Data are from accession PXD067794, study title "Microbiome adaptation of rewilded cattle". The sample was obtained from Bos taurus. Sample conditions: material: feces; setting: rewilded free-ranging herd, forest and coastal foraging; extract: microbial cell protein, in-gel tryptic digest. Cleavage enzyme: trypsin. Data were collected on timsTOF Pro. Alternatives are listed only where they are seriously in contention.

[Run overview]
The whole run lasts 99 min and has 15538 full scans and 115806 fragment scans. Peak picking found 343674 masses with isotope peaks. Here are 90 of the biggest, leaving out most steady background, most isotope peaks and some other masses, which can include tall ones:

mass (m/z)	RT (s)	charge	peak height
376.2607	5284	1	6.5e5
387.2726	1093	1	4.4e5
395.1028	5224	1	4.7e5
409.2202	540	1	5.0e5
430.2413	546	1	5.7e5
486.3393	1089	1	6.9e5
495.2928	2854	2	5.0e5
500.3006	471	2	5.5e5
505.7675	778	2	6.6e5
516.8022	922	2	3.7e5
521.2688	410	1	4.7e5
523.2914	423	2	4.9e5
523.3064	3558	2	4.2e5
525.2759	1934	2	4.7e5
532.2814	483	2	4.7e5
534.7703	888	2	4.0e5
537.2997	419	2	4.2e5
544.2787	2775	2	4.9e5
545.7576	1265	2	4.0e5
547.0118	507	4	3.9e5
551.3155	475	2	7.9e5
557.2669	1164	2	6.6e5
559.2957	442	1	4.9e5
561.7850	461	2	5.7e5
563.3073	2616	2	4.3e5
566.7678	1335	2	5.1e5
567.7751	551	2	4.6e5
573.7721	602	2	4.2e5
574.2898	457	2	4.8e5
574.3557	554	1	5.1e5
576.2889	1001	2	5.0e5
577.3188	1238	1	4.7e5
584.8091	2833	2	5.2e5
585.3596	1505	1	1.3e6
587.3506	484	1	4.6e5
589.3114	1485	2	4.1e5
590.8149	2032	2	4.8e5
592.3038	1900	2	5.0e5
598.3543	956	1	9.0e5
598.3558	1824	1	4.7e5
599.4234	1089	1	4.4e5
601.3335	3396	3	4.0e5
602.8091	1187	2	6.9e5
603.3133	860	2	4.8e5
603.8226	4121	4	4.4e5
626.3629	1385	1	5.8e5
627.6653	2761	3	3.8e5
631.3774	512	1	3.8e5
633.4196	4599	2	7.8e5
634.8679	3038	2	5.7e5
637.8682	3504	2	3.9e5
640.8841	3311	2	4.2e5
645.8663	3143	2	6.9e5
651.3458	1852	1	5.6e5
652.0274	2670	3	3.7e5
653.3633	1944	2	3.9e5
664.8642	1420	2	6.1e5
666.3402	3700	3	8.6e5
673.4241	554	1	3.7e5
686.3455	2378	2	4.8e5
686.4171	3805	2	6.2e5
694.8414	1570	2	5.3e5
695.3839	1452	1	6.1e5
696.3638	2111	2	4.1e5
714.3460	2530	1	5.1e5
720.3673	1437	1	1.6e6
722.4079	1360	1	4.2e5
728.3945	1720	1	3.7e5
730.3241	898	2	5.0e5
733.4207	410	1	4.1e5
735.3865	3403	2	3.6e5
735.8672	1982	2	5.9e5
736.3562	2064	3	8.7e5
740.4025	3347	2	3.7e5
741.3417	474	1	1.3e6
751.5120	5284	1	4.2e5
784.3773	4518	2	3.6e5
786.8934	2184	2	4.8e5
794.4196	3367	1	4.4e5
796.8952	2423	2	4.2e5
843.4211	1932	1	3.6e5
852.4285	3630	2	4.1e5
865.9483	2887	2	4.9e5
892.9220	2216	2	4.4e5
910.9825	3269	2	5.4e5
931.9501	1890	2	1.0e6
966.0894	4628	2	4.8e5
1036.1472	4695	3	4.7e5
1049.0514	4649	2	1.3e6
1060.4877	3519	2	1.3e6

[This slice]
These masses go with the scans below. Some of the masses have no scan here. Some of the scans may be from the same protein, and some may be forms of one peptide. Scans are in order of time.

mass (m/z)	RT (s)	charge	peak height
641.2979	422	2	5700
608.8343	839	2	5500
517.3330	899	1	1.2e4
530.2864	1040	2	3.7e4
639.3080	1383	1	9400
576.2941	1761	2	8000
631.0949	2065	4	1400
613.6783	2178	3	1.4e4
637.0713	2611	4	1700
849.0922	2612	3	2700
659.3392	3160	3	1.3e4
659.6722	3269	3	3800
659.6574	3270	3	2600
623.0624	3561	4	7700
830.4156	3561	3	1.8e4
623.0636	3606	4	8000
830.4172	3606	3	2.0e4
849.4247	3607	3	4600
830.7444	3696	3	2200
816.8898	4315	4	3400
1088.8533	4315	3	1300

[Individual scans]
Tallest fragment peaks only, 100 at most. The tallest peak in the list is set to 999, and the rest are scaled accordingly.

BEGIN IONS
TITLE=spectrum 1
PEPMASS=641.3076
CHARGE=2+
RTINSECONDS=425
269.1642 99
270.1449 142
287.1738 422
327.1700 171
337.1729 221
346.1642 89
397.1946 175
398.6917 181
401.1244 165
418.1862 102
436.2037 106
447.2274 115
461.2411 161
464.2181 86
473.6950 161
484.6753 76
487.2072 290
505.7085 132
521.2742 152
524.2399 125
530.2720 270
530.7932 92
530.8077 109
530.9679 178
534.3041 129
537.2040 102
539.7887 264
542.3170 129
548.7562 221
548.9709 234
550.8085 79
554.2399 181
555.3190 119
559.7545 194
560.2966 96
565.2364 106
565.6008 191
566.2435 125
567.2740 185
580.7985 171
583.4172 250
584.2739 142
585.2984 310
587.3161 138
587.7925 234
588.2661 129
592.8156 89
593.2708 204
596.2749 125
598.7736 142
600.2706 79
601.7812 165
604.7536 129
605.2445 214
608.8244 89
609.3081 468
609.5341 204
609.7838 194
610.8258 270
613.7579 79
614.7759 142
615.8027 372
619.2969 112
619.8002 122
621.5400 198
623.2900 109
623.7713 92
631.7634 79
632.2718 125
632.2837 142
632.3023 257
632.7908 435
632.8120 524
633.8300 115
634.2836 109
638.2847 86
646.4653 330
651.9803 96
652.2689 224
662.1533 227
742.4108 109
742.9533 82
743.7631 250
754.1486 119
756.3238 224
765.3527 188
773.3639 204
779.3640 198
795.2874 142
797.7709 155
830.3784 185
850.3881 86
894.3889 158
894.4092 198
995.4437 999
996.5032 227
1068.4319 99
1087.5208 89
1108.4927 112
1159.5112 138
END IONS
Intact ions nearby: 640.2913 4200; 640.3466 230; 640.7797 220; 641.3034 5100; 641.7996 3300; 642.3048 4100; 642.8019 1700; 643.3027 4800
Potential peptides:
1) TK(cam)TEISEM(ox)NR	low, 40%
2) (cam)-TKTEISEM(ox)NR	very low, 30%
Positional isomers that this scan does not fully resolve.
Protein: Keratin, type II cytoskeletal 8 (KRT8, P05786) (or a close relative), if the peptide is right
Fragments explained for the first candidate: 565.24 [y4]; 652.27 [y5]; 765.35 [y6]; 894.39 [y7]; 995.44 [y8]; 287.17 [b2]; 418.19 [y3-H2O]; 269.16 [b2-H2O]; 270.14 [b2-NH3]; 609.31 [precursor-CH4SO 2+]; 632.30 [precursor-H2O 2+]; 632.79 [precursor-NH3 2+]

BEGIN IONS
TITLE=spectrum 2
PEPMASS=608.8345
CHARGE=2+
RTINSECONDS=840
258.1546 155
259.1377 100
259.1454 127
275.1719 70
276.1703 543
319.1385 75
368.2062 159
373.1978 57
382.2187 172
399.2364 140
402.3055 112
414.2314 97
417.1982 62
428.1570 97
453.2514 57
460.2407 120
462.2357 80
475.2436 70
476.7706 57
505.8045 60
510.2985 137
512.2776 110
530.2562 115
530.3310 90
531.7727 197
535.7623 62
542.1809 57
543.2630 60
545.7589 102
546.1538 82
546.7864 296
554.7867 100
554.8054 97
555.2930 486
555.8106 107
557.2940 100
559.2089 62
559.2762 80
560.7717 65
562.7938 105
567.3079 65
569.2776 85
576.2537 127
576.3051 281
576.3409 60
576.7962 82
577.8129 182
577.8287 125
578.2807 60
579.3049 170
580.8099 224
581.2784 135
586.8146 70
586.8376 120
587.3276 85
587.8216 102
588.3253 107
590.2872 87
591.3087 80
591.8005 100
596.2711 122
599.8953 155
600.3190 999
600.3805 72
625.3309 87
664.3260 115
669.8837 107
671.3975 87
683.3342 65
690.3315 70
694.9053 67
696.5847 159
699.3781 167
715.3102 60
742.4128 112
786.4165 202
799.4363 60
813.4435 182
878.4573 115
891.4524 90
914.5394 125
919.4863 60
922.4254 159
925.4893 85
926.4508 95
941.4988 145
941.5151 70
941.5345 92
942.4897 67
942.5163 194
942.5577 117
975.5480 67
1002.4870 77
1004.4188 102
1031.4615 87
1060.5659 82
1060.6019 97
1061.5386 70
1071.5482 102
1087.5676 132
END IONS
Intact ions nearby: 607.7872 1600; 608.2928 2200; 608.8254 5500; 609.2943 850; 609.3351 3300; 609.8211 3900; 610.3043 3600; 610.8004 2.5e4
Potential peptides:
1) RQ(deam)LETLAQEK	low, 45%
Protein: Keratin, type II cytoskeletal 8 (KRT8, P05786) (or a close relative), if the peptide is right
Peaks accounted for: 475.24 [y4]; 588.33 [y5]; 1060.57 [y9]; 399.24 [b3]; 742.41 [b6]; 813.44 [b7]; 941.50 [b8]; 258.15 [a2]; 600.32 [precursor-NH3 2+]

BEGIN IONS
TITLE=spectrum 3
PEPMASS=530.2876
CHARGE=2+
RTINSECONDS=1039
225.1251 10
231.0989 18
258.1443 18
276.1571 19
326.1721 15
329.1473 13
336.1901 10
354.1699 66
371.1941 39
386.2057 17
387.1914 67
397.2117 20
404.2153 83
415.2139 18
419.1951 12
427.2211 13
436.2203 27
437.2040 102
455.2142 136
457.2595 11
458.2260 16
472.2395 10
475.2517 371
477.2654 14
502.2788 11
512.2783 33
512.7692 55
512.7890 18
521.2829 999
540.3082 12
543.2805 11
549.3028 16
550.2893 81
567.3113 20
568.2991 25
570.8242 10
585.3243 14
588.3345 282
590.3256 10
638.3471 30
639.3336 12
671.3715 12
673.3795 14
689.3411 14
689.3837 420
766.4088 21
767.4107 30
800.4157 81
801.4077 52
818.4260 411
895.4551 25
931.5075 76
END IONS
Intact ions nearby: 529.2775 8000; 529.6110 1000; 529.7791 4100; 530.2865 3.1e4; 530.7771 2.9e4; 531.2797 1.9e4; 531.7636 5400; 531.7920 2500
Potential peptides:
1) QLETLAQEK	very high, 99%
Protein: Keratin, type II cytoskeletal 8 (KRT8, P05786) (or a close relative)
Peaks accounted for: 276.16 [y2]; 404.22 [y3]; 475.25 [y4]; 588.33 [y5]; 689.38 [y6]; 818.43 [y7]; 931.51 [y8]; 371.19 [b3]; 472.24 [b4]; 585.32 [b5]; 258.14 [y2-H2O]; 386.21 [y3-H2O]; 387.19 [y3-NH3]; 458.23 [y4-NH3]; 671.37 [y6-H2O]; 336.19 [y6-H2O 2+]; 800.42 [y7-H2O]; 801.41 [y7-NH3]; 457.26 [y8-H2O 2+]; 225.13 [b2-NH3]; 354.17 [b3-NH3]; 455.21 [b4-NH3]; 567.31 [b5-H2O]; 568.30 [b5-NH3]; 638.35 [b6-H2O]; 639.33 [b6-NH3]; 766.41 [b7-H2O]; 895.46 [b8-H2O]; 521.28 [precursor-H2O 2+]; 231.10 [int ET]; 329.15 [int AQE]

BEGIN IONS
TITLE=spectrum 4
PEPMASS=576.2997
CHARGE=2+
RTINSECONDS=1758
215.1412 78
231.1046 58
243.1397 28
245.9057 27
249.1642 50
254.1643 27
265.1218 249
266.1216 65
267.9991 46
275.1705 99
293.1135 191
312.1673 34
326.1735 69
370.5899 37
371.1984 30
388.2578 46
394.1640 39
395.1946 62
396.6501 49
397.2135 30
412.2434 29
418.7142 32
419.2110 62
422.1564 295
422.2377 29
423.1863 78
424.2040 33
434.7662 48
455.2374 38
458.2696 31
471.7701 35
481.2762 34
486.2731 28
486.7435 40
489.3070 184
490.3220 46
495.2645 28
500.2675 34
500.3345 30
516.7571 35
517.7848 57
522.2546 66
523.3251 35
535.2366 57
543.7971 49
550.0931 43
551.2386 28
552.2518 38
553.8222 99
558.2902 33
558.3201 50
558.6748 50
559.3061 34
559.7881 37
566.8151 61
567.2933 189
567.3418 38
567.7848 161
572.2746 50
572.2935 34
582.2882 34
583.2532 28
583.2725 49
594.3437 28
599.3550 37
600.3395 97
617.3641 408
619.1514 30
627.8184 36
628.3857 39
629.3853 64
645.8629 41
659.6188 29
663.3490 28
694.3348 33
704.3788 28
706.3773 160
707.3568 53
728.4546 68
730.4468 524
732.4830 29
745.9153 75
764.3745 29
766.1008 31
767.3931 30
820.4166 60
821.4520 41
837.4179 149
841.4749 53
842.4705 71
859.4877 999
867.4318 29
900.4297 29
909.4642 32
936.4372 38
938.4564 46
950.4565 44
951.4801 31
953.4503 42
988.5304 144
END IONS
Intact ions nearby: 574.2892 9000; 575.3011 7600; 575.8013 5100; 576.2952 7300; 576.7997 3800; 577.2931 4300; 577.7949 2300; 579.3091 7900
Potential peptides:
1) YEELQTLAGK	very high, 99%
Protein: Keratin, type II cytoskeletal 8 (KRT8, P05786) (or a close relative)
Peaks accounted for: 275.17 [y3]; 388.26 [y4]; 489.31 [y5]; 617.36 [y6]; 730.45 [y7]; 859.49 [y8]; 988.53 [y9]; 293.11 [b2]; 422.16 [b3]; 535.24 [b4]; 599.36 [y6-H2O]; 600.34 [y6-NH3]; 841.47 [y8-H2O]; 842.47 [y8-NH3]; 265.12 [a2]; 394.16 [a3]; 567.29 [precursor-H2O 2+]; 567.78 [precursor-NH3 2+]; 215.14 [int TL]

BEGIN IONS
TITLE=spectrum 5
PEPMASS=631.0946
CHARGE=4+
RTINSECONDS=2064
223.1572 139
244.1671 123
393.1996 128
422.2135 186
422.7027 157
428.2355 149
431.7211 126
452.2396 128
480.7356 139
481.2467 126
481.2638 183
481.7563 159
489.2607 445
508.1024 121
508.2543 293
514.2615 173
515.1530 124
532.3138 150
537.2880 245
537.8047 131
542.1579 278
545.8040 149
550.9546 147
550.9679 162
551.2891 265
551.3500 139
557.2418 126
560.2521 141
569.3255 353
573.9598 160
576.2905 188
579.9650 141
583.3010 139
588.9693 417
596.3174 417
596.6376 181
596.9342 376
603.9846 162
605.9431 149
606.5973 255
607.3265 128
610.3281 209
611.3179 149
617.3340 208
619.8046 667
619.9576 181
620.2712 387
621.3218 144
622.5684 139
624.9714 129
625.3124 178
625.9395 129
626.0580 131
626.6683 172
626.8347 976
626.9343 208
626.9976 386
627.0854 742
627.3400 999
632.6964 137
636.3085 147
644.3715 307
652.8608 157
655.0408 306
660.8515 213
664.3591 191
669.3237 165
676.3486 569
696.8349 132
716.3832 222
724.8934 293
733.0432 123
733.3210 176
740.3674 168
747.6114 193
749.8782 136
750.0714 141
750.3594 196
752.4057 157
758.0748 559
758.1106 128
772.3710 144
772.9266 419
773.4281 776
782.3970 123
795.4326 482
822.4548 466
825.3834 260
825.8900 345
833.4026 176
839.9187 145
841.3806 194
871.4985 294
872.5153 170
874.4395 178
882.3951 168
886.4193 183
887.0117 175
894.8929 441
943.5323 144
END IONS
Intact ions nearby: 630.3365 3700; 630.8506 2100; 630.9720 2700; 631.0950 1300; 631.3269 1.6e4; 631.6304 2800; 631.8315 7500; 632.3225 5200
Potential peptides:
1) HLEQQNKVLETKW(ox)NLLQQQK	high, 90%
Protein: Keratin, type II cytoskeletal 8 (KRT8, P05786) (or a close relative)
Peaks accounted for: 644.37 [y5]; 871.50 [y7]; 537.29 [y8 2+]; 716.38 [y11 2+]; 772.93 [y12 2+]; 822.45 [y13 2+]; 943.53 [y15 2+]; 795.43 [y19 3+]; 508.25 [b4]; 636.31 [b5]; 750.36 [b6]; 489.26 [b8 2+]; 545.80 [b9 2+]; 610.33 [b10 2+]; 660.85 [b11 2+]; 724.89 [b12 2+]; 550.95 [b13 3+]; 588.97 [b14 3+]; 626.67 [b15 3+]; 664.36 [b16 3+]; 514.26 [y4-NH3]; 627.34 [y5-NH3]; 733.32 [b6-NH3]; 874.44 [b14-NH3 2+]; 223.16 [a2]; 626.83 [precursor-NH3 4+]; 551.29 [b13 3+ iso1]; 627.09 [precursor-NH3 4+ iso1]; 773.43 [y12 2+ iso1]

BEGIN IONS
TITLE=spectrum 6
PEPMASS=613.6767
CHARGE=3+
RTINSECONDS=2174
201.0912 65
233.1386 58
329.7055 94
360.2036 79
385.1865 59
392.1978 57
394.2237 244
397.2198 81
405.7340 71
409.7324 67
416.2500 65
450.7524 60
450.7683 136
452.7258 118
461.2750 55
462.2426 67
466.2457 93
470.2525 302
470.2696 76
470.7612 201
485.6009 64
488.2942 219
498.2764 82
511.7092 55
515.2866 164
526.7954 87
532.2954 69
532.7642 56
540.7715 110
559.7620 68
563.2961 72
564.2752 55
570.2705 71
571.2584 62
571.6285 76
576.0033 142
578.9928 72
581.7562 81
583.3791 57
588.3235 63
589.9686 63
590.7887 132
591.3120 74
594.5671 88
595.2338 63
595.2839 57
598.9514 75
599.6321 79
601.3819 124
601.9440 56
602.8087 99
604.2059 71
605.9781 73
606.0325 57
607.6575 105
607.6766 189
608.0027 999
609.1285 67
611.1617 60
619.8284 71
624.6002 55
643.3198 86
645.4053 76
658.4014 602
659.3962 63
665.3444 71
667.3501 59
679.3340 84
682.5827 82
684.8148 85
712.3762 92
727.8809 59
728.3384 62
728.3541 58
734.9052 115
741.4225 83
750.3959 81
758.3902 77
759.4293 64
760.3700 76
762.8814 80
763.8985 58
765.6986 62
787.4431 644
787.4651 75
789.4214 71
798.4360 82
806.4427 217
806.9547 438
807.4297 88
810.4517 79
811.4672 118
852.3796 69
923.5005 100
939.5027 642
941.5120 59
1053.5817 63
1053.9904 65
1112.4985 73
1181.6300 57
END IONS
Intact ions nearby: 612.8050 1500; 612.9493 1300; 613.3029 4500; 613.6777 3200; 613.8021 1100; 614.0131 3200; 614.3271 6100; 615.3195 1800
Potential peptides:
1) NINRLQAEIEGLKGQR	very high, 99%
Protein: Keratin, type II cytoskeletal 8 (KRT8, P05786) (or a close relative)
Peaks accounted for: 360.20 [y3]; 488.29 [y4]; 601.38 [y5]; 658.40 [y6]; 329.71 [y6 2+]; 787.44 [y7]; 394.22 [y7 2+]; 450.77 [y8 2+]; 515.29 [y9 2+]; 806.44 [y14 2+]; 498.28 [b4]; 810.45 [b7]; 405.73 [b7 2+]; 939.50 [b8]; 470.25 [b8 2+]; 526.80 [b9 2+]; 1181.63 [b10]; 591.31 [b10 2+]; 619.83 [b11 2+]; 397.22 [b7-NH3 2+]; 607.68 [precursor-H2O 3+]; 608.00 [precursor-NH3 3+]

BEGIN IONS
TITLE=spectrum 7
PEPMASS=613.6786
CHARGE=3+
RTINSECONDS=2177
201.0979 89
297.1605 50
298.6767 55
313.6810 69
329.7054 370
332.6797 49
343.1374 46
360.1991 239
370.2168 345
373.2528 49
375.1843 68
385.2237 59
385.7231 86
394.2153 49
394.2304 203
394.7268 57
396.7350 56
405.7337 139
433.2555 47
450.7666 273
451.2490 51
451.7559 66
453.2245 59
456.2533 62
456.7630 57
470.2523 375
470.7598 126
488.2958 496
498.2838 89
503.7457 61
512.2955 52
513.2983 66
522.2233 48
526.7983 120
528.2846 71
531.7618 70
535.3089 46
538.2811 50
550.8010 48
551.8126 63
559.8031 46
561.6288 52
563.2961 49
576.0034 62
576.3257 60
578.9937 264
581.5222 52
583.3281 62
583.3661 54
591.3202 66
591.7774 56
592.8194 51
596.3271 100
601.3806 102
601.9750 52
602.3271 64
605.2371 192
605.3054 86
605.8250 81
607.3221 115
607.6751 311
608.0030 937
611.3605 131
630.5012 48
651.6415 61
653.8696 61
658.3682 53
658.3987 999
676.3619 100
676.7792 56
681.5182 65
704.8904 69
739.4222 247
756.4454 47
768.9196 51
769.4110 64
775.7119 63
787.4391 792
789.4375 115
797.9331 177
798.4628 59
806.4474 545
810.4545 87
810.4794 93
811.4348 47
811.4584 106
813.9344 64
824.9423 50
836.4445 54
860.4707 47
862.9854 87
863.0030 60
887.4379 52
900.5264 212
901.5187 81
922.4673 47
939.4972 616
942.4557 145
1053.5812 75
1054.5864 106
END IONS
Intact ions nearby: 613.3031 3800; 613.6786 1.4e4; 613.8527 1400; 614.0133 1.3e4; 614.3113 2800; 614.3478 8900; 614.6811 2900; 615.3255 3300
Same precursor as scan 6 and at about the same time. Recurring here: that scan's y4, y5, y6, y6 2+, y7, y7 2+, y8 2+ and y14 2+.
Potential peptides:
1) NINRLQAEIEGLKGQR	very high, 99%
Protein: Keratin, type II cytoskeletal 8 (KRT8, P05786) (or a close relative)
Peaks accounted for: 360.20 [y3]; 488.30 [y4]; 601.38 [y5]; 658.40 [y6]; 329.71 [y6 2+]; 787.44 [y7]; 394.23 [y7 2+]; 900.53 [y8]; 450.77 [y8 2+]; 550.80 [y10 2+]; 806.45 [y14 2+]; 862.99 [y15 2+]; 498.28 [b4]; 611.36 [b5]; 739.42 [b6]; 370.22 [b6 2+]; 810.45 [b7]; 405.73 [b7 2+]; 939.50 [b8]; 470.25 [b8 2+]; 526.80 [b9 2+]; 591.32 [b10 2+]; 676.36 [b12 2+]; 768.92 [b14 2+]; 385.22 [y7-H2O 2+]; 605.83 [y11-H2O 2+]; 797.93 [y14-NH3 2+]; 396.74 [b7-H2O 2+]; 922.47 [b8-NH3]; 583.37 [a5]; 607.68 [precursor-H2O 3+]; 608.00 [precursor-NH3 3+]; 512.30 [int NRLQ]

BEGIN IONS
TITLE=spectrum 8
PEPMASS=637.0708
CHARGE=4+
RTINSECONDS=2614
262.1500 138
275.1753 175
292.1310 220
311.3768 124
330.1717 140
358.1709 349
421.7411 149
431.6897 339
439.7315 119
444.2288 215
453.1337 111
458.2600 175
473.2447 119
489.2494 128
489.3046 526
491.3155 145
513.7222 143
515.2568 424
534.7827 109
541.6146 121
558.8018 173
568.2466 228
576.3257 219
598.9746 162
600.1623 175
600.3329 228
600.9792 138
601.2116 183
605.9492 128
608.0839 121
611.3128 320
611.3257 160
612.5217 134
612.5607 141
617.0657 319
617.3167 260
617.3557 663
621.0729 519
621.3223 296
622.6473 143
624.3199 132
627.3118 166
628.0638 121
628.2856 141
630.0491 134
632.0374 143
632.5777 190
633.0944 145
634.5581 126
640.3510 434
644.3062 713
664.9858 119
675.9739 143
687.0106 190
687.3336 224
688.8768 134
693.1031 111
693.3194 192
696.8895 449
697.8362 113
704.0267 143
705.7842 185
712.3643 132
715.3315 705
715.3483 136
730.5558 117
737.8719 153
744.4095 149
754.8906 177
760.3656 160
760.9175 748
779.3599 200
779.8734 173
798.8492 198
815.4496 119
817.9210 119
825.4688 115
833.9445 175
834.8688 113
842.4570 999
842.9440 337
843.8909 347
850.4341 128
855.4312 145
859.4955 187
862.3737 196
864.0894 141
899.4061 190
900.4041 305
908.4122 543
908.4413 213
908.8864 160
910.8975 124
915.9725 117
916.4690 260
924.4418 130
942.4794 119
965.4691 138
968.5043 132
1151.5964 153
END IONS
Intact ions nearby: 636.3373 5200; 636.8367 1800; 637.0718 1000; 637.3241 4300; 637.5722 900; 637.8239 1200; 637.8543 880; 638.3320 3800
Relative to scan 4, the neutral mass is about 1393.67 Da heavier. Shared peaks include that scan's y3, y5, y6 and y8.
Potential peptides:
1) SRAEAEAM(ox)YQIKYEELQTLAGK	very high, 99%
Protein: Keratin, type II cytoskeletal 8 (KRT8, P05786) (or a close relative)
Peaks accounted for: 275.18 [y3]; 489.30 [y5]; 617.36 [y6]; 859.50 [y8]; 1151.60 [y10]; 640.35 [y11 2+]; 696.89 [y12 2+]; 760.92 [y13 2+]; 842.46 [y14 2+]; 915.97 [y15 2+]; 444.23 [b4]; 515.26 [b5]; 644.31 [b6]; 715.33 [b7]; 358.17 [b7 2+]; 862.37 [b8]; 431.69 [b8 2+]; 697.84 [b12 2+]; 779.36 [b13 2+]; 843.89 [b14 2+]; 908.41 [b15 2+]; 605.95 [b15 3+]; 600.33 [y6-NH3]; 421.74 [y8-NH3 2+]; 833.94 [y14-NH3 2+]; 942.48 [y16-H2O 2+]; 568.25 [b10-H2O 2+]; 899.41 [b15-H2O 2+]; 621.07 [precursor-CH4SO 4+]; 632.58 [precursor-H2O 4+]; 292.13 [int YQ]; 621.32 [precursor-CH4SO 4+ iso1]

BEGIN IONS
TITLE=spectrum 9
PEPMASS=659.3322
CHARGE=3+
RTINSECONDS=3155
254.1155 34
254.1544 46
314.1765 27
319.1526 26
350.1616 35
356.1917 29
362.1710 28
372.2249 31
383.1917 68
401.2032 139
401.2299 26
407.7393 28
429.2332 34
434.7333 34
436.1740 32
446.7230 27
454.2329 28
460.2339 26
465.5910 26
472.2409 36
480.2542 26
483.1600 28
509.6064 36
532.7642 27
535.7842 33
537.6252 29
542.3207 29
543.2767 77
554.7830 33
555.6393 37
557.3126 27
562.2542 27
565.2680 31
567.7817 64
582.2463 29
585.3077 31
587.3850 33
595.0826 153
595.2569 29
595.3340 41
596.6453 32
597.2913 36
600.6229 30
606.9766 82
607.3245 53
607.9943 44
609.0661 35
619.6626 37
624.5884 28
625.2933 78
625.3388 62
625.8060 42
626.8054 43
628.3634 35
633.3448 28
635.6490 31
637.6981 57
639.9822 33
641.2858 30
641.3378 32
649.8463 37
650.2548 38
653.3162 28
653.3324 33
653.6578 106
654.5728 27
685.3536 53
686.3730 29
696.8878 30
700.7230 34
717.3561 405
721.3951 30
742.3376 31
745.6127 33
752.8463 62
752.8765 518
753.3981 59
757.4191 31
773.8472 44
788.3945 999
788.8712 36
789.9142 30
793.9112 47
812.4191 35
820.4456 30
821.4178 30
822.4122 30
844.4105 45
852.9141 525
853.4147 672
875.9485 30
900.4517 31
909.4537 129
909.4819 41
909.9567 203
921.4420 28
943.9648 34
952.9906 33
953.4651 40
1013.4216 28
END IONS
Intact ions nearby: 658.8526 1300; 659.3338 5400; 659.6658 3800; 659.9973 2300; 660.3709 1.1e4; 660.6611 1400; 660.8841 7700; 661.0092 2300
Potential peptides:
1) ASLEAAIADAEQRGEM(ox)AVK	high, 90%
Protein: Keratin, type II cytoskeletal 8 (KRT8, P05786) (or a close relative)
Peaks accounted for: 567.78 [y10 2+]; 625.29 [y11 2+]; 717.36 [y13 2+]; 752.88 [y14 2+]; 788.39 [y15 2+]; 852.91 [y16 2+]; 909.45 [y17 2+]; 635.65 [y18 3+]; 401.20 [b4]; 472.24 [b5]; 543.28 [b6]; 535.78 [y10-CH4SO 2+]; 685.35 [y13-CH4SO 2+]; 844.41 [y16-NH3 2+]; 900.45 [y17-H2O 2+]; 943.96 [y18-H2O 2+]; 383.19 [b4-H2O]; 454.23 [b5-H2O]; 653.33 [precursor-H2O 3+]; 653.66 [precursor-NH3 3+]; 853.41 [y16 2+ iso1]; 909.96 [y17 2+ iso1]

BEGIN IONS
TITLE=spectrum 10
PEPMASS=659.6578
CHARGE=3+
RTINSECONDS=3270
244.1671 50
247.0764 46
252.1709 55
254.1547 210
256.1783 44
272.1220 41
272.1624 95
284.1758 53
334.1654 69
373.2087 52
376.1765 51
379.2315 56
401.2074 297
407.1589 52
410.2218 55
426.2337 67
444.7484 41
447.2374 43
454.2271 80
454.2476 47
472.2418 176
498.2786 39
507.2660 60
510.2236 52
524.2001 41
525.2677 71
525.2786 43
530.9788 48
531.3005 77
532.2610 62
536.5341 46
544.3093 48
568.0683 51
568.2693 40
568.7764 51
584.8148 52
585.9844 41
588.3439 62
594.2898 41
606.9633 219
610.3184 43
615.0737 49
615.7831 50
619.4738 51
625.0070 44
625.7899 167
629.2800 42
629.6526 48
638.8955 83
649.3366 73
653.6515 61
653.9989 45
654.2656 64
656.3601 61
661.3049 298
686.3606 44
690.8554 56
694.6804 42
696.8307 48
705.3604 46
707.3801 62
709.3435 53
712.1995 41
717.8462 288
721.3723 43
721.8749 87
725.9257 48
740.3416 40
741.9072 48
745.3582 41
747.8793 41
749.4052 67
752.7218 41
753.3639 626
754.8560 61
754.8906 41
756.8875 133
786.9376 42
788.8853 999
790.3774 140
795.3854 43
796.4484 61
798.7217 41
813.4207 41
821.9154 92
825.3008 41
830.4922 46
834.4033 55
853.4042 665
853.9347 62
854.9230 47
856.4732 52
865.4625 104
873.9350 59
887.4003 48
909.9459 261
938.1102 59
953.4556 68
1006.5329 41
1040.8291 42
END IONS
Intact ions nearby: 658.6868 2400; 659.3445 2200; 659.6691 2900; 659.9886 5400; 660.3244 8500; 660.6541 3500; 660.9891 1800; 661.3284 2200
Relative to scan 9, the neutral mass is about 0.98 Da heavier. Recurring here: scan 9's b4 and b5. Moved by the same mass, divided by the ion's charge: that scan's y10 2+ to 568.27, y11 2+ to 625.79, y13 2+ to 717.85, y14 2+ to 753.36, y15 2+ to 788.89.
Potential peptides:
1) ASLEAAIADAEQ(deam)RGEM(ox)AVK	moderate, 70%
Protein: Keratin, type II cytoskeletal 8 (KRT8, P05786) (or a close relative), if the peptide is right
Peaks accounted for: 568.27 [y10 2+]; 625.79 [y11 2+]; 661.30 [y12 2+]; 717.85 [y13 2+]; 753.36 [y14 2+]; 788.89 [y15 2+]; 853.40 [y16 2+]; 909.95 [y17 2+]; 606.96 [y17 3+]; 953.46 [y18 2+]; 272.16 [b3]; 401.21 [b4]; 472.24 [b5]; 656.36 [b7]; 756.89 [y15-CH4SO 2+]; 454.23 [b5-H2O]; 525.27 [b6-H2O]; 244.17 [a3]; 373.21 [a4]; 653.65 [precursor-H2O 3+]; 272.12 [int EAA]; 568.78 [y10 2+ iso1]

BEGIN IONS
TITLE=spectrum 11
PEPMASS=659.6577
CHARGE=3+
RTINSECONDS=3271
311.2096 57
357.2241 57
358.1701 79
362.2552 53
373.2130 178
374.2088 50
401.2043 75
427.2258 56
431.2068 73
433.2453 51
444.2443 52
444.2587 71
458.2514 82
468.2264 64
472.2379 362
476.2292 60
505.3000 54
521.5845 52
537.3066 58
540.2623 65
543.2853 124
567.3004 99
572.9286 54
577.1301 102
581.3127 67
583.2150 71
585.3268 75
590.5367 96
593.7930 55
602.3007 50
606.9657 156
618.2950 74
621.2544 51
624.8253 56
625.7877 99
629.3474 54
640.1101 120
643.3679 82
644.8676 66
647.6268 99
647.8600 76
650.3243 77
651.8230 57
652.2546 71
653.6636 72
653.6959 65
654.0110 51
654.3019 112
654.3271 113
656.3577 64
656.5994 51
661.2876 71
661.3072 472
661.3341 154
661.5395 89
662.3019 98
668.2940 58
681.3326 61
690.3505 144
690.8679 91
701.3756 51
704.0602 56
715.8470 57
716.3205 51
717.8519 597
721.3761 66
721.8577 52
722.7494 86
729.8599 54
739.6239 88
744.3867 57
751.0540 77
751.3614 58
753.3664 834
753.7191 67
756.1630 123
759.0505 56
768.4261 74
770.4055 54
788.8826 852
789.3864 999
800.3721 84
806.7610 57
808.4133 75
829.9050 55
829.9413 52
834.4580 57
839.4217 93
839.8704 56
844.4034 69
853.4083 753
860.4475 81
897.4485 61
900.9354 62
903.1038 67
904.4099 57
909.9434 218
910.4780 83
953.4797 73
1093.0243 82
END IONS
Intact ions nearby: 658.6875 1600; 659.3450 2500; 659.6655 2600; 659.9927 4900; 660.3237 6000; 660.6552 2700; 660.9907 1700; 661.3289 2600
Relative to scan 9, the neutral mass is about 0.98 Da heavier. Recurring here: scan 9's b4, b5 and b6. Moved by the same mass, divided by the ion's charge: that scan's y11 2+ to 625.79, y13 2+ to 717.85, y14 2+ to 753.37, y15 2+ to 788.88, y16 2+ to 853.41.
Potential peptides:
1) ASLEAAIADAEQ(deam)RGEM(ox)AVK	high, 90%
Protein: Keratin, type II cytoskeletal 8 (KRT8, P05786) (or a close relative)
Peaks accounted for: 650.32 [y6]; 468.23 [y8 2+]; 625.79 [y11 2+]; 661.31 [y12 2+]; 717.85 [y13 2+]; 753.37 [y14 2+]; 788.88 [y15 2+]; 853.41 [y16 2+]; 909.94 [y17 2+]; 606.97 [y17 3+]; 953.48 [y18 2+]; 401.20 [b4]; 472.24 [b5]; 543.29 [b6]; 656.36 [b7]; 789.39 [y7-NH3]; 593.79 [y11-CH4SO 2+]; 844.40 [y16-H2O 2+]; 900.94 [y17-H2O 2+]; 444.24 [a5]; 653.66 [precursor-H2O 3+]

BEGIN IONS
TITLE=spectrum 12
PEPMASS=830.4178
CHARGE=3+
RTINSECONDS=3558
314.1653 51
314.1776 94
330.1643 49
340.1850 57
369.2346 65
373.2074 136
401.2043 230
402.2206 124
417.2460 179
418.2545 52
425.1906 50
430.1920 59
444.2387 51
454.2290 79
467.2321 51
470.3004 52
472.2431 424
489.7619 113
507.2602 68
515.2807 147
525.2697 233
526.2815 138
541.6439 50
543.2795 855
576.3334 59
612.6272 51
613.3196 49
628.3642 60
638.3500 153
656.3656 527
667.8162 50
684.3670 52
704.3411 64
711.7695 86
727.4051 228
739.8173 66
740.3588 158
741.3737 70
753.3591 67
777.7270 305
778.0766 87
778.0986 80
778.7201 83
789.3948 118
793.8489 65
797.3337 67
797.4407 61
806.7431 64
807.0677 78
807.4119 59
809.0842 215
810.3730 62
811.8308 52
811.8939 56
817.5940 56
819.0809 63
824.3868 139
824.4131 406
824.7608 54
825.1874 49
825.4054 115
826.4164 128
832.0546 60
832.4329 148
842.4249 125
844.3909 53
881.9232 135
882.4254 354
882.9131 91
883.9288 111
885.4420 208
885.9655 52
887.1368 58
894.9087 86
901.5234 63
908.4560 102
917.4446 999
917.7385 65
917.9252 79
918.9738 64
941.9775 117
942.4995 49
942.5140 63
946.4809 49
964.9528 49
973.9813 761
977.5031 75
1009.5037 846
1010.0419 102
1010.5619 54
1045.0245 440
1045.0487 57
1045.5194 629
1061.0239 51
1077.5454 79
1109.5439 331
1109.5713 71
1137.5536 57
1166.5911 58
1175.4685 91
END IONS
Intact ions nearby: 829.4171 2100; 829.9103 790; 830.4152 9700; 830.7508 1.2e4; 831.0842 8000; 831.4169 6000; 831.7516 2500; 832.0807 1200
Relative to scan 9, the neutral mass is about 513.26 Da heavier. The peaks in common include that scan's b4, b5 and b6. Shifted by that mass, divided by the ion's charge: scan 9's y10 2+ to 824.41 (y15 2+ here), y11 2+ to 881.92 (y16 2+ here), y13 2+ to 973.98 (y18 2+ here), y14 2+ to 1009.50 (y19 2+ here), y15 2+ to 1045.02 (y20 2+ here).
Potential peptides:
1) ASLEAAIADAEQRGEM(ox)AVKDAQAK	high, 90%
Protein: Keratin, type II cytoskeletal 8 (KRT8, P05786) (or a close relative)
Peaks accounted for: 417.25 [y4]; 977.50 [y9]; 824.41 [y15 2+]; 881.92 [y16 2+]; 917.44 [y17 2+]; 973.98 [y18 2+]; 1009.50 [y19 2+]; 1045.02 [y20 2+]; 1109.54 [y21 2+]; 777.73 [y22 3+]; 806.74 [y23 3+]; 401.20 [b4]; 472.24 [b5]; 543.28 [b6]; 656.37 [b7]; 727.41 [b8]; 842.42 [b9]; 885.44 [y17-CH4SO 2+]; 1077.55 [y21-CH4SO 2+]; 454.23 [b5-H2O]; 525.27 [b6-H2O]; 638.35 [b7-H2O]; 373.21 [a4]; 515.28 [a6]; 628.36 [a7]; 809.08 [precursor-CH4SO 3+]; 330.16 [int SLE]; 1045.52 [y20 2+ iso1]

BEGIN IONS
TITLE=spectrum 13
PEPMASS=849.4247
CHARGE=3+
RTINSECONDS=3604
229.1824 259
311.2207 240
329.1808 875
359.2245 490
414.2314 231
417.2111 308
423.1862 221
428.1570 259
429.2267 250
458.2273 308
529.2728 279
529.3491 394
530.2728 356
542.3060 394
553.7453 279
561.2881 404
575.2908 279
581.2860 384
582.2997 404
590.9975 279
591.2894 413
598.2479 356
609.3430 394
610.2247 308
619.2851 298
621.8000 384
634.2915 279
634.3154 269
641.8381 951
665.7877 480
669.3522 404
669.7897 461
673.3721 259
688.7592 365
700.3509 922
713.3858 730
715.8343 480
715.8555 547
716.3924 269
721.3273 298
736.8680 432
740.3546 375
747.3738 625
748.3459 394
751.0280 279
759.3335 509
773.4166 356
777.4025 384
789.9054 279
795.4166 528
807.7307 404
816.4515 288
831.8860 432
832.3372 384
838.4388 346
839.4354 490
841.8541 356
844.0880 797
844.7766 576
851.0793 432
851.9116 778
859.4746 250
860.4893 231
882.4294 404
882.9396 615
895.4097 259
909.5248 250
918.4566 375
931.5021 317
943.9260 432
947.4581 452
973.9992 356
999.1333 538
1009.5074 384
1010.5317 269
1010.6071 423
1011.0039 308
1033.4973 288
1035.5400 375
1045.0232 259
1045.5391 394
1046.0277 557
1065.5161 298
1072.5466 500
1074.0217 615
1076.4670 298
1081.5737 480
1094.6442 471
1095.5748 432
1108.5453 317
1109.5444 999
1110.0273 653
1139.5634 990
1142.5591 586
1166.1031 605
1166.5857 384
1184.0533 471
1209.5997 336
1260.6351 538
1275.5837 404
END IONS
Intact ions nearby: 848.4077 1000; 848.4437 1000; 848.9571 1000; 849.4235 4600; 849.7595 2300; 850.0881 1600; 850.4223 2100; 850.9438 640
Potential peptides:
1) (cam)-ASLEAAIADAEQRGEM(ox)AVKDAQAK	very low, 35%
Protein: Keratin, type II cytoskeletal 8 (KRT8, P05786) (or a close relative), if the peptide is right
Peaks accounted for: 582.30 [y11 2+]; 974.00 [y18 2+]; 1009.51 [y19 2+]; 1045.02 [y20 2+]; 1109.54 [y21 2+]; 1166.10 [y22 2+]; 1209.60 [y23 2+]; 329.18 [b3]; 458.23 [b4]; 529.27 [b5]; 713.39 [b7]; 1065.52 [b20 2+]; 715.86 [y13-NH3 2+]

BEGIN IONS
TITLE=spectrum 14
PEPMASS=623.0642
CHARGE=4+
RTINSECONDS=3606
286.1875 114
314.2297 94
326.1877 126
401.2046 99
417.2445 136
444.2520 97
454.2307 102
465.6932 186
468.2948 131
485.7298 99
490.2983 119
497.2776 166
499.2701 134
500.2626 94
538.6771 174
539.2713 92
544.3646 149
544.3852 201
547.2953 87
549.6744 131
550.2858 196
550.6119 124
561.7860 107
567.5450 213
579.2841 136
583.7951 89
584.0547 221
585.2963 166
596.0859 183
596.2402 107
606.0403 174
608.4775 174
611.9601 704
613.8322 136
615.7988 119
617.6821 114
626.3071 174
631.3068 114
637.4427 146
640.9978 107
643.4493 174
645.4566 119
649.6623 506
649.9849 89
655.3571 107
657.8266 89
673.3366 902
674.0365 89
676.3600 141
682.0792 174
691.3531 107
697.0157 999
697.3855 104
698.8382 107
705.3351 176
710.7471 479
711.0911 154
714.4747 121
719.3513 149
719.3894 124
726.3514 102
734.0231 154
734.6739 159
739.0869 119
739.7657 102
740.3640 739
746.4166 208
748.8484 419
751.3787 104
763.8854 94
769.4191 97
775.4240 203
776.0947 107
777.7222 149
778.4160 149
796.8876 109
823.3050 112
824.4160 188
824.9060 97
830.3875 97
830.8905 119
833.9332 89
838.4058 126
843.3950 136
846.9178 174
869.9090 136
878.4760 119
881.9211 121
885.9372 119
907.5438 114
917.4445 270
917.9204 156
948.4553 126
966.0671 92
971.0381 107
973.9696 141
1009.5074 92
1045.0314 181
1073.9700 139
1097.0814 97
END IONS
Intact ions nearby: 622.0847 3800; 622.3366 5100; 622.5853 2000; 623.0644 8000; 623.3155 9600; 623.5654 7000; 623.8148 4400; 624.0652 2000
Same neutral mass as scan 12, at another charge. Shared peaks include that scan's y4, y15 2+, y16 2+, y17 2+, y18 2+, y19 2+, y20 2+ and y22 3+.
Potential peptides:
1) ASLEAAIADAEQRGEM(ox)AVKDAQAK	high, 90%
Protein: Keratin, type II cytoskeletal 8 (KRT8, P05786) (or a close relative)
Peaks accounted for: 417.24 [y4]; 824.42 [y15 2+]; 881.92 [y16 2+]; 917.44 [y17 2+]; 611.96 [y17 3+]; 973.97 [y18 2+]; 649.66 [y18 3+]; 1009.51 [y19 2+]; 673.34 [y19 3+]; 1045.03 [y20 2+]; 697.02 [y20 3+]; 777.72 [y22 3+]; 401.20 [b4]; 830.39 [b16 2+]; 454.23 [b5-H2O]; 830.89 [b16 2+ iso1]

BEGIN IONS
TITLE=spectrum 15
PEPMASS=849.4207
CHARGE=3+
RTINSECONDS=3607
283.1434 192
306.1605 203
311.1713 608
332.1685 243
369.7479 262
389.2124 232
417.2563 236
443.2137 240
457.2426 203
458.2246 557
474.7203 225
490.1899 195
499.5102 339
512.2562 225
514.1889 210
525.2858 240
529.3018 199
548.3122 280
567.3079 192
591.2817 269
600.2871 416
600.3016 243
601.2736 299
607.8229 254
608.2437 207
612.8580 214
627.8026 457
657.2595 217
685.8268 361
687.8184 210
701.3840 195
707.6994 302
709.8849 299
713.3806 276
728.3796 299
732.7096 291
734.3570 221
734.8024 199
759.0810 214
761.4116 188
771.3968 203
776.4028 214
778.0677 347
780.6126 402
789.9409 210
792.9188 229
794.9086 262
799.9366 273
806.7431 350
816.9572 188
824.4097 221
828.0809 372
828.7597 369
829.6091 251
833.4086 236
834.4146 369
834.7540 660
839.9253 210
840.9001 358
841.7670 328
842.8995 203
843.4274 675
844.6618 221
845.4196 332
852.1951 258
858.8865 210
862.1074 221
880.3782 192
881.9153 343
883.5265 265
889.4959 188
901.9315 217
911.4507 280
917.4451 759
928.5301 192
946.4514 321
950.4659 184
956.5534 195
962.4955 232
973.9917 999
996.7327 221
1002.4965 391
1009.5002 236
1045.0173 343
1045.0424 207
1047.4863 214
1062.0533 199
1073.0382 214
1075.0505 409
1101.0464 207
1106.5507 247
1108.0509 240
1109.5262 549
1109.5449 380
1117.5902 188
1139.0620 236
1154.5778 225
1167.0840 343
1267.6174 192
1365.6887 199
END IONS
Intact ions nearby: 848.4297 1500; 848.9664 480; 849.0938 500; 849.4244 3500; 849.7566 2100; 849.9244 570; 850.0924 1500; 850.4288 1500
Potential peptides:
1) (cam)-ASLEAAIADAEQRGEM(ox)AVKDAQAK	very low, 35%
Protein: Keratin, type II cytoskeletal 8 (KRT8, P05786) (or a close relative), if the peptide is right
Peaks accounted for: 1106.55 [y10]; 824.41 [y15 2+]; 881.92 [y16 2+]; 917.45 [y17 2+]; 973.99 [y18 2+]; 1009.50 [y19 2+]; 1045.02 [y20 2+]; 1109.54 [y21 2+]; 458.22 [b4]; 600.30 [b6]; 713.38 [b7]; 858.89 [b16 2+]; 1101.05 [b21 2+]; 311.17 [b3-H2O]; 1365.69 [b13-H2O]; 843.43 [precursor-H2O 3+]

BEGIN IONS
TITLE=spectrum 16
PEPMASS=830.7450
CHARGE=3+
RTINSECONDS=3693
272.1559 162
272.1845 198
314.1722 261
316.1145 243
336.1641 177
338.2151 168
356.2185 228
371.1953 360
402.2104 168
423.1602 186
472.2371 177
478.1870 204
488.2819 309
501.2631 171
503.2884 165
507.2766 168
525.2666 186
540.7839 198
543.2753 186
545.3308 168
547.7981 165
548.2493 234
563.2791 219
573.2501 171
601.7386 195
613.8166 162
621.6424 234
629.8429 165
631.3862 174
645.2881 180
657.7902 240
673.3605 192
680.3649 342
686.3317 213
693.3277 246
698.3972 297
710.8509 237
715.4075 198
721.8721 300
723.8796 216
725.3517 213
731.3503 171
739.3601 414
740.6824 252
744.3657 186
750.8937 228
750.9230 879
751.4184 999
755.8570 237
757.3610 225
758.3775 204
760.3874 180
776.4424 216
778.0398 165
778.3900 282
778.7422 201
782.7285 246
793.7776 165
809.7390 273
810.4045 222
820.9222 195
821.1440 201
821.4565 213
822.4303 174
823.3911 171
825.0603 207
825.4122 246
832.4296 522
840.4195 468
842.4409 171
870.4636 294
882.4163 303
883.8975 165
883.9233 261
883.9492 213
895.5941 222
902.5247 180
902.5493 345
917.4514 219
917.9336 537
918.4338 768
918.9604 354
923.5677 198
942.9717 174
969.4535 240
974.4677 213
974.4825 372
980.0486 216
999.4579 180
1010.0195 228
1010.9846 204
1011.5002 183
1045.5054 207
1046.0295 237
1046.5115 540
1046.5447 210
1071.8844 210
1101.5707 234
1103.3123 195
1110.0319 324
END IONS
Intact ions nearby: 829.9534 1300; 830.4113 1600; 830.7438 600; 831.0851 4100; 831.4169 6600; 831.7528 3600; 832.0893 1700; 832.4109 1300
Potential peptides:
1) ASLEAAIADAEQ(deam)RGEM(ox)AVKDAQAK	low, 45%
2) ASLEAAIADAEQRGEM(ox)AVKDAQ(deam)AK	very low, 10%
Positional isomers that this scan does not fully resolve.
Protein: Keratin, type II cytoskeletal 8 (KRT8, P05786) (or a close relative), if the peptide is right
Fragments explained for the first candidate: 882.42 [y16 2+]; 917.93 [y17 2+]; 974.48 [y18 2+]; 1045.51 [y20 2+]; 1110.03 [y21 2+]; 272.16 [b3]; 472.24 [b5]; 543.28 [b6]; 842.44 [b9]; 757.36 [b15 2+]; 525.27 [b6-H2O]; 825.06 [precursor-NH3 3+]; 918.43 [y17 2+ iso1]

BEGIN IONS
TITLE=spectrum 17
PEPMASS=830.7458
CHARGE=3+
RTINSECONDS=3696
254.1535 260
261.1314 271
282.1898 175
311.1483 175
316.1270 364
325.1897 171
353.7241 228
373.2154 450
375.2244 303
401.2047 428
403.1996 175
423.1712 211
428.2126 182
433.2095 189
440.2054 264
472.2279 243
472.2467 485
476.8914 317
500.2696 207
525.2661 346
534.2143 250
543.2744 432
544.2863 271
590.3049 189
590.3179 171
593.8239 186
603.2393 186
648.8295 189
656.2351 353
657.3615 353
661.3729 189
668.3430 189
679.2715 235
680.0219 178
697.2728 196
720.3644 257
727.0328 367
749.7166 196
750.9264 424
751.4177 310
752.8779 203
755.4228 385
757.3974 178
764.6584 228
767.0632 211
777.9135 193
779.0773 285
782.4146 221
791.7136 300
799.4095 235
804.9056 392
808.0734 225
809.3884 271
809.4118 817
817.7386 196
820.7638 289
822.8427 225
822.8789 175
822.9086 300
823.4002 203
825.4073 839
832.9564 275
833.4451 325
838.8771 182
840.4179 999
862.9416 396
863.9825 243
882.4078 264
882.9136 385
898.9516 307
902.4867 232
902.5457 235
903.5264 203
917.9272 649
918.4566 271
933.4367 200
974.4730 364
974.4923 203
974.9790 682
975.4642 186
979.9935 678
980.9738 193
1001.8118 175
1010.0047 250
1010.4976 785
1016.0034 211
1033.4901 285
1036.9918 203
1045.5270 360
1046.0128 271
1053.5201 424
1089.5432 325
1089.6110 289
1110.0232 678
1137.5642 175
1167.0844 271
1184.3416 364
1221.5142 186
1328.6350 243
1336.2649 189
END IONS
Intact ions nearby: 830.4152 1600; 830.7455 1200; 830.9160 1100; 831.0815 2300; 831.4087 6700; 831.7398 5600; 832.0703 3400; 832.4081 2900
Relative to scan 12, this peptide measures about 0.98 Da heavier. The peaks in common include scan 12's b4, b5 and b6. Shifted by that mass, divided by the ion's charge: scan 12's y16 2+ to 882.41, y17 2+ to 917.93, y18 2+ to 974.47, y19 2+ to 1010.00, y20 2+ to 1045.53.
Potential peptides:
1) ASLEAAIADAEQRGEM(ox)AVKDAQ(deam)AK	low, 55%
2) ASLEAAIADAEQ(deam)RGEM(ox)AVKDAQAK	very low, 25%
Positional isomers that this scan does not fully resolve.
Protein: Keratin, type II cytoskeletal 8 (KRT8, P05786) (or a close relative), if the peptide is right
Fragments explained for the first candidate: 882.41 [y16 2+]; 917.93 [y17 2+]; 974.47 [y18 2+]; 1010.00 [y19 2+]; 1045.53 [y20 2+]; 1110.02 [y21 2+]; 401.20 [b4]; 472.25 [b5]; 543.27 [b6]; 1036.99 [b20 2+]; 1089.54 [y10-H2O]; 254.15 [b3-H2O]; 525.27 [b6-H2O]; 809.41 [precursor-CH4SO 3+]; 882.91 [y16 2+ iso1]; 974.98 [y18 2+ iso1]

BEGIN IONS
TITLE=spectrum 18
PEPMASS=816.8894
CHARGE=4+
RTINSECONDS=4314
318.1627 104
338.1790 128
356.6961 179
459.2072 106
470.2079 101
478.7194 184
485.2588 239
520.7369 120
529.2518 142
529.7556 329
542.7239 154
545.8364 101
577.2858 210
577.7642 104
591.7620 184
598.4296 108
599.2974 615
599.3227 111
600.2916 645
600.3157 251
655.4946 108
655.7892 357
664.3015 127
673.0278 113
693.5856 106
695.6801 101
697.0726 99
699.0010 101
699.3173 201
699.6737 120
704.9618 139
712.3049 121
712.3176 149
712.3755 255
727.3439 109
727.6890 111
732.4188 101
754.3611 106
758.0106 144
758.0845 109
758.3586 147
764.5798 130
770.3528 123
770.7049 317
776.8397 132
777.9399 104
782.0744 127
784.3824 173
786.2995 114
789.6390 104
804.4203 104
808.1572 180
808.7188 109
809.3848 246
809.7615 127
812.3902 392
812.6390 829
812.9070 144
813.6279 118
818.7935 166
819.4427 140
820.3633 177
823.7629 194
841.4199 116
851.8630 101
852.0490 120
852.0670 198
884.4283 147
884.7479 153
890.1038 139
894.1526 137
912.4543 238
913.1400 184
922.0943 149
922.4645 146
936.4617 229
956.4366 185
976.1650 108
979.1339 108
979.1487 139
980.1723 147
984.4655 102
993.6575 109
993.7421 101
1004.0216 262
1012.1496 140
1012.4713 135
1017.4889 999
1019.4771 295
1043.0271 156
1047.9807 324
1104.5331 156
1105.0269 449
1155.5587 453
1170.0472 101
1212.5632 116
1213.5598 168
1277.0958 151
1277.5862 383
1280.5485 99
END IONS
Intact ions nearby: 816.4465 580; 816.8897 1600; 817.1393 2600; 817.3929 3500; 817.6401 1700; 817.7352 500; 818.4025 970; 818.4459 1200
Potential peptides:
1) DVDEAYM(ox)NKVELESRLEGLTDEINFYR	very high, 99%
Protein: Keratin, type II cytoskeletal 8 (KRT8, P05786) (or a close relative)
Peaks accounted for: 338.18 [y2]; 485.26 [y3]; 599.30 [y4]; 712.38 [y5]; 356.70 [y5 2+]; 841.42 [y6]; 956.44 [y7]; 478.72 [y7 2+]; 529.25 [y8 2+]; 912.45 [y22 3+]; 979.15 [y24 3+]; 1017.49 [y25 3+]; 655.79 [b11 2+]; 712.32 [b12 2+]; 776.84 [b13 2+]; 820.36 [b14 2+]; 1019.48 [b17 2+]; 1047.98 [b18 2+]; 699.00 [b18 3+]; 1104.53 [b19 2+]; 1212.56 [b21 2+]; 808.72 [b21 3+]; 1277.10 [b22 2+]; 470.21 [y7-NH3 2+]; 520.74 [y8-NH3 2+]; 577.29 [y9-NH3 2+]; 804.42 [y13-H2O 2+]; 812.39 [precursor-H2O 4+]; 812.64 [precursor-NH3 4+]; 459.21 [int ELES]

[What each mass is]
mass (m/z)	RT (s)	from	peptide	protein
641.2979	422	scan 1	TK(cam)TEISEM(ox)NR (only a guess)	KRT8 (or a close relative), if the peptide is right
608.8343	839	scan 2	RQ(deam)LETLAQEK (only a guess)	KRT8 (or a close relative), if the peptide is right
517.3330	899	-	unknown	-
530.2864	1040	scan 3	QLETLAQEK	KRT8 (or a close relative)
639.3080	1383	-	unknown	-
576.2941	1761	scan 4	YEELQTLAGK	KRT8 (or a close relative)
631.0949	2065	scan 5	HLEQQNKVLETKW(ox)NLLQQQK	KRT8 (or a close relative)
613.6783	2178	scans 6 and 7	NINRLQAEIEGLKGQR	KRT8 (or a close relative)
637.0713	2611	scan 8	SRAEAEAM(ox)YQIKYEELQTLAGK	KRT8 (or a close relative)
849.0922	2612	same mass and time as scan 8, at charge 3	SRAEAEAM(ox)YQIKYEELQTLAGK	KRT8 (or a close relative)
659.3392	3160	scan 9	ASLEAAIADAEQRGEM(ox)AVK	KRT8 (or a close relative)
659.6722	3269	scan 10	ASLEAAIADAEQ(deam)RGEM(ox)AVK (uncertain)	KRT8 (or a close relative), if the peptide is right
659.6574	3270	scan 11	ASLEAAIADAEQ(deam)RGEM(ox)AVK	KRT8 (or a close relative)
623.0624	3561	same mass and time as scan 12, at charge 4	ASLEAAIADAEQRGEM(ox)AVKDAQAK	KRT8 (or a close relative)
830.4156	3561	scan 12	ASLEAAIADAEQRGEM(ox)AVKDAQAK	KRT8 (or a close relative)
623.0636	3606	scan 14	ASLEAAIADAEQRGEM(ox)AVKDAQAK	KRT8 (or a close relative)
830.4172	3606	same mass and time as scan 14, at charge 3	ASLEAAIADAEQRGEM(ox)AVKDAQAK	KRT8 (or a close relative)
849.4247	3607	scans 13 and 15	(cam)-ASLEAAIADAEQRGEM(ox)AVKDAQAK (only a guess)	KRT8 (or a close relative), if the peptide is right
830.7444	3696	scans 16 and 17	ASLEAAIADAEQRGEM(ox)AVKDAQ(deam)AK (uncertain)	KRT8 (or a close relative), if the peptide is right
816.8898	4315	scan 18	DVDEAYM(ox)NKVELESRLEGLTDEINFYR	KRT8 (or a close relative)
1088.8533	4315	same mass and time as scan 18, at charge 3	DVDEAYM(ox)NKVELESRLEGLTDEINFYR	KRT8 (or a close relative)

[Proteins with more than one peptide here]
- Scans 3, 4, 5, 6, 7, 8, 9, 11, 12, 14 and 18: 8 peptides of Keratin, type II cytoskeletal 8 (KRT8, P05786). These scans cover residues 118-137, 157-165, 206-232, 281-302 and 320-359 of its 478 residues. Scans 1, 2, 10, 13, 15, 16 and 17 may belong here too.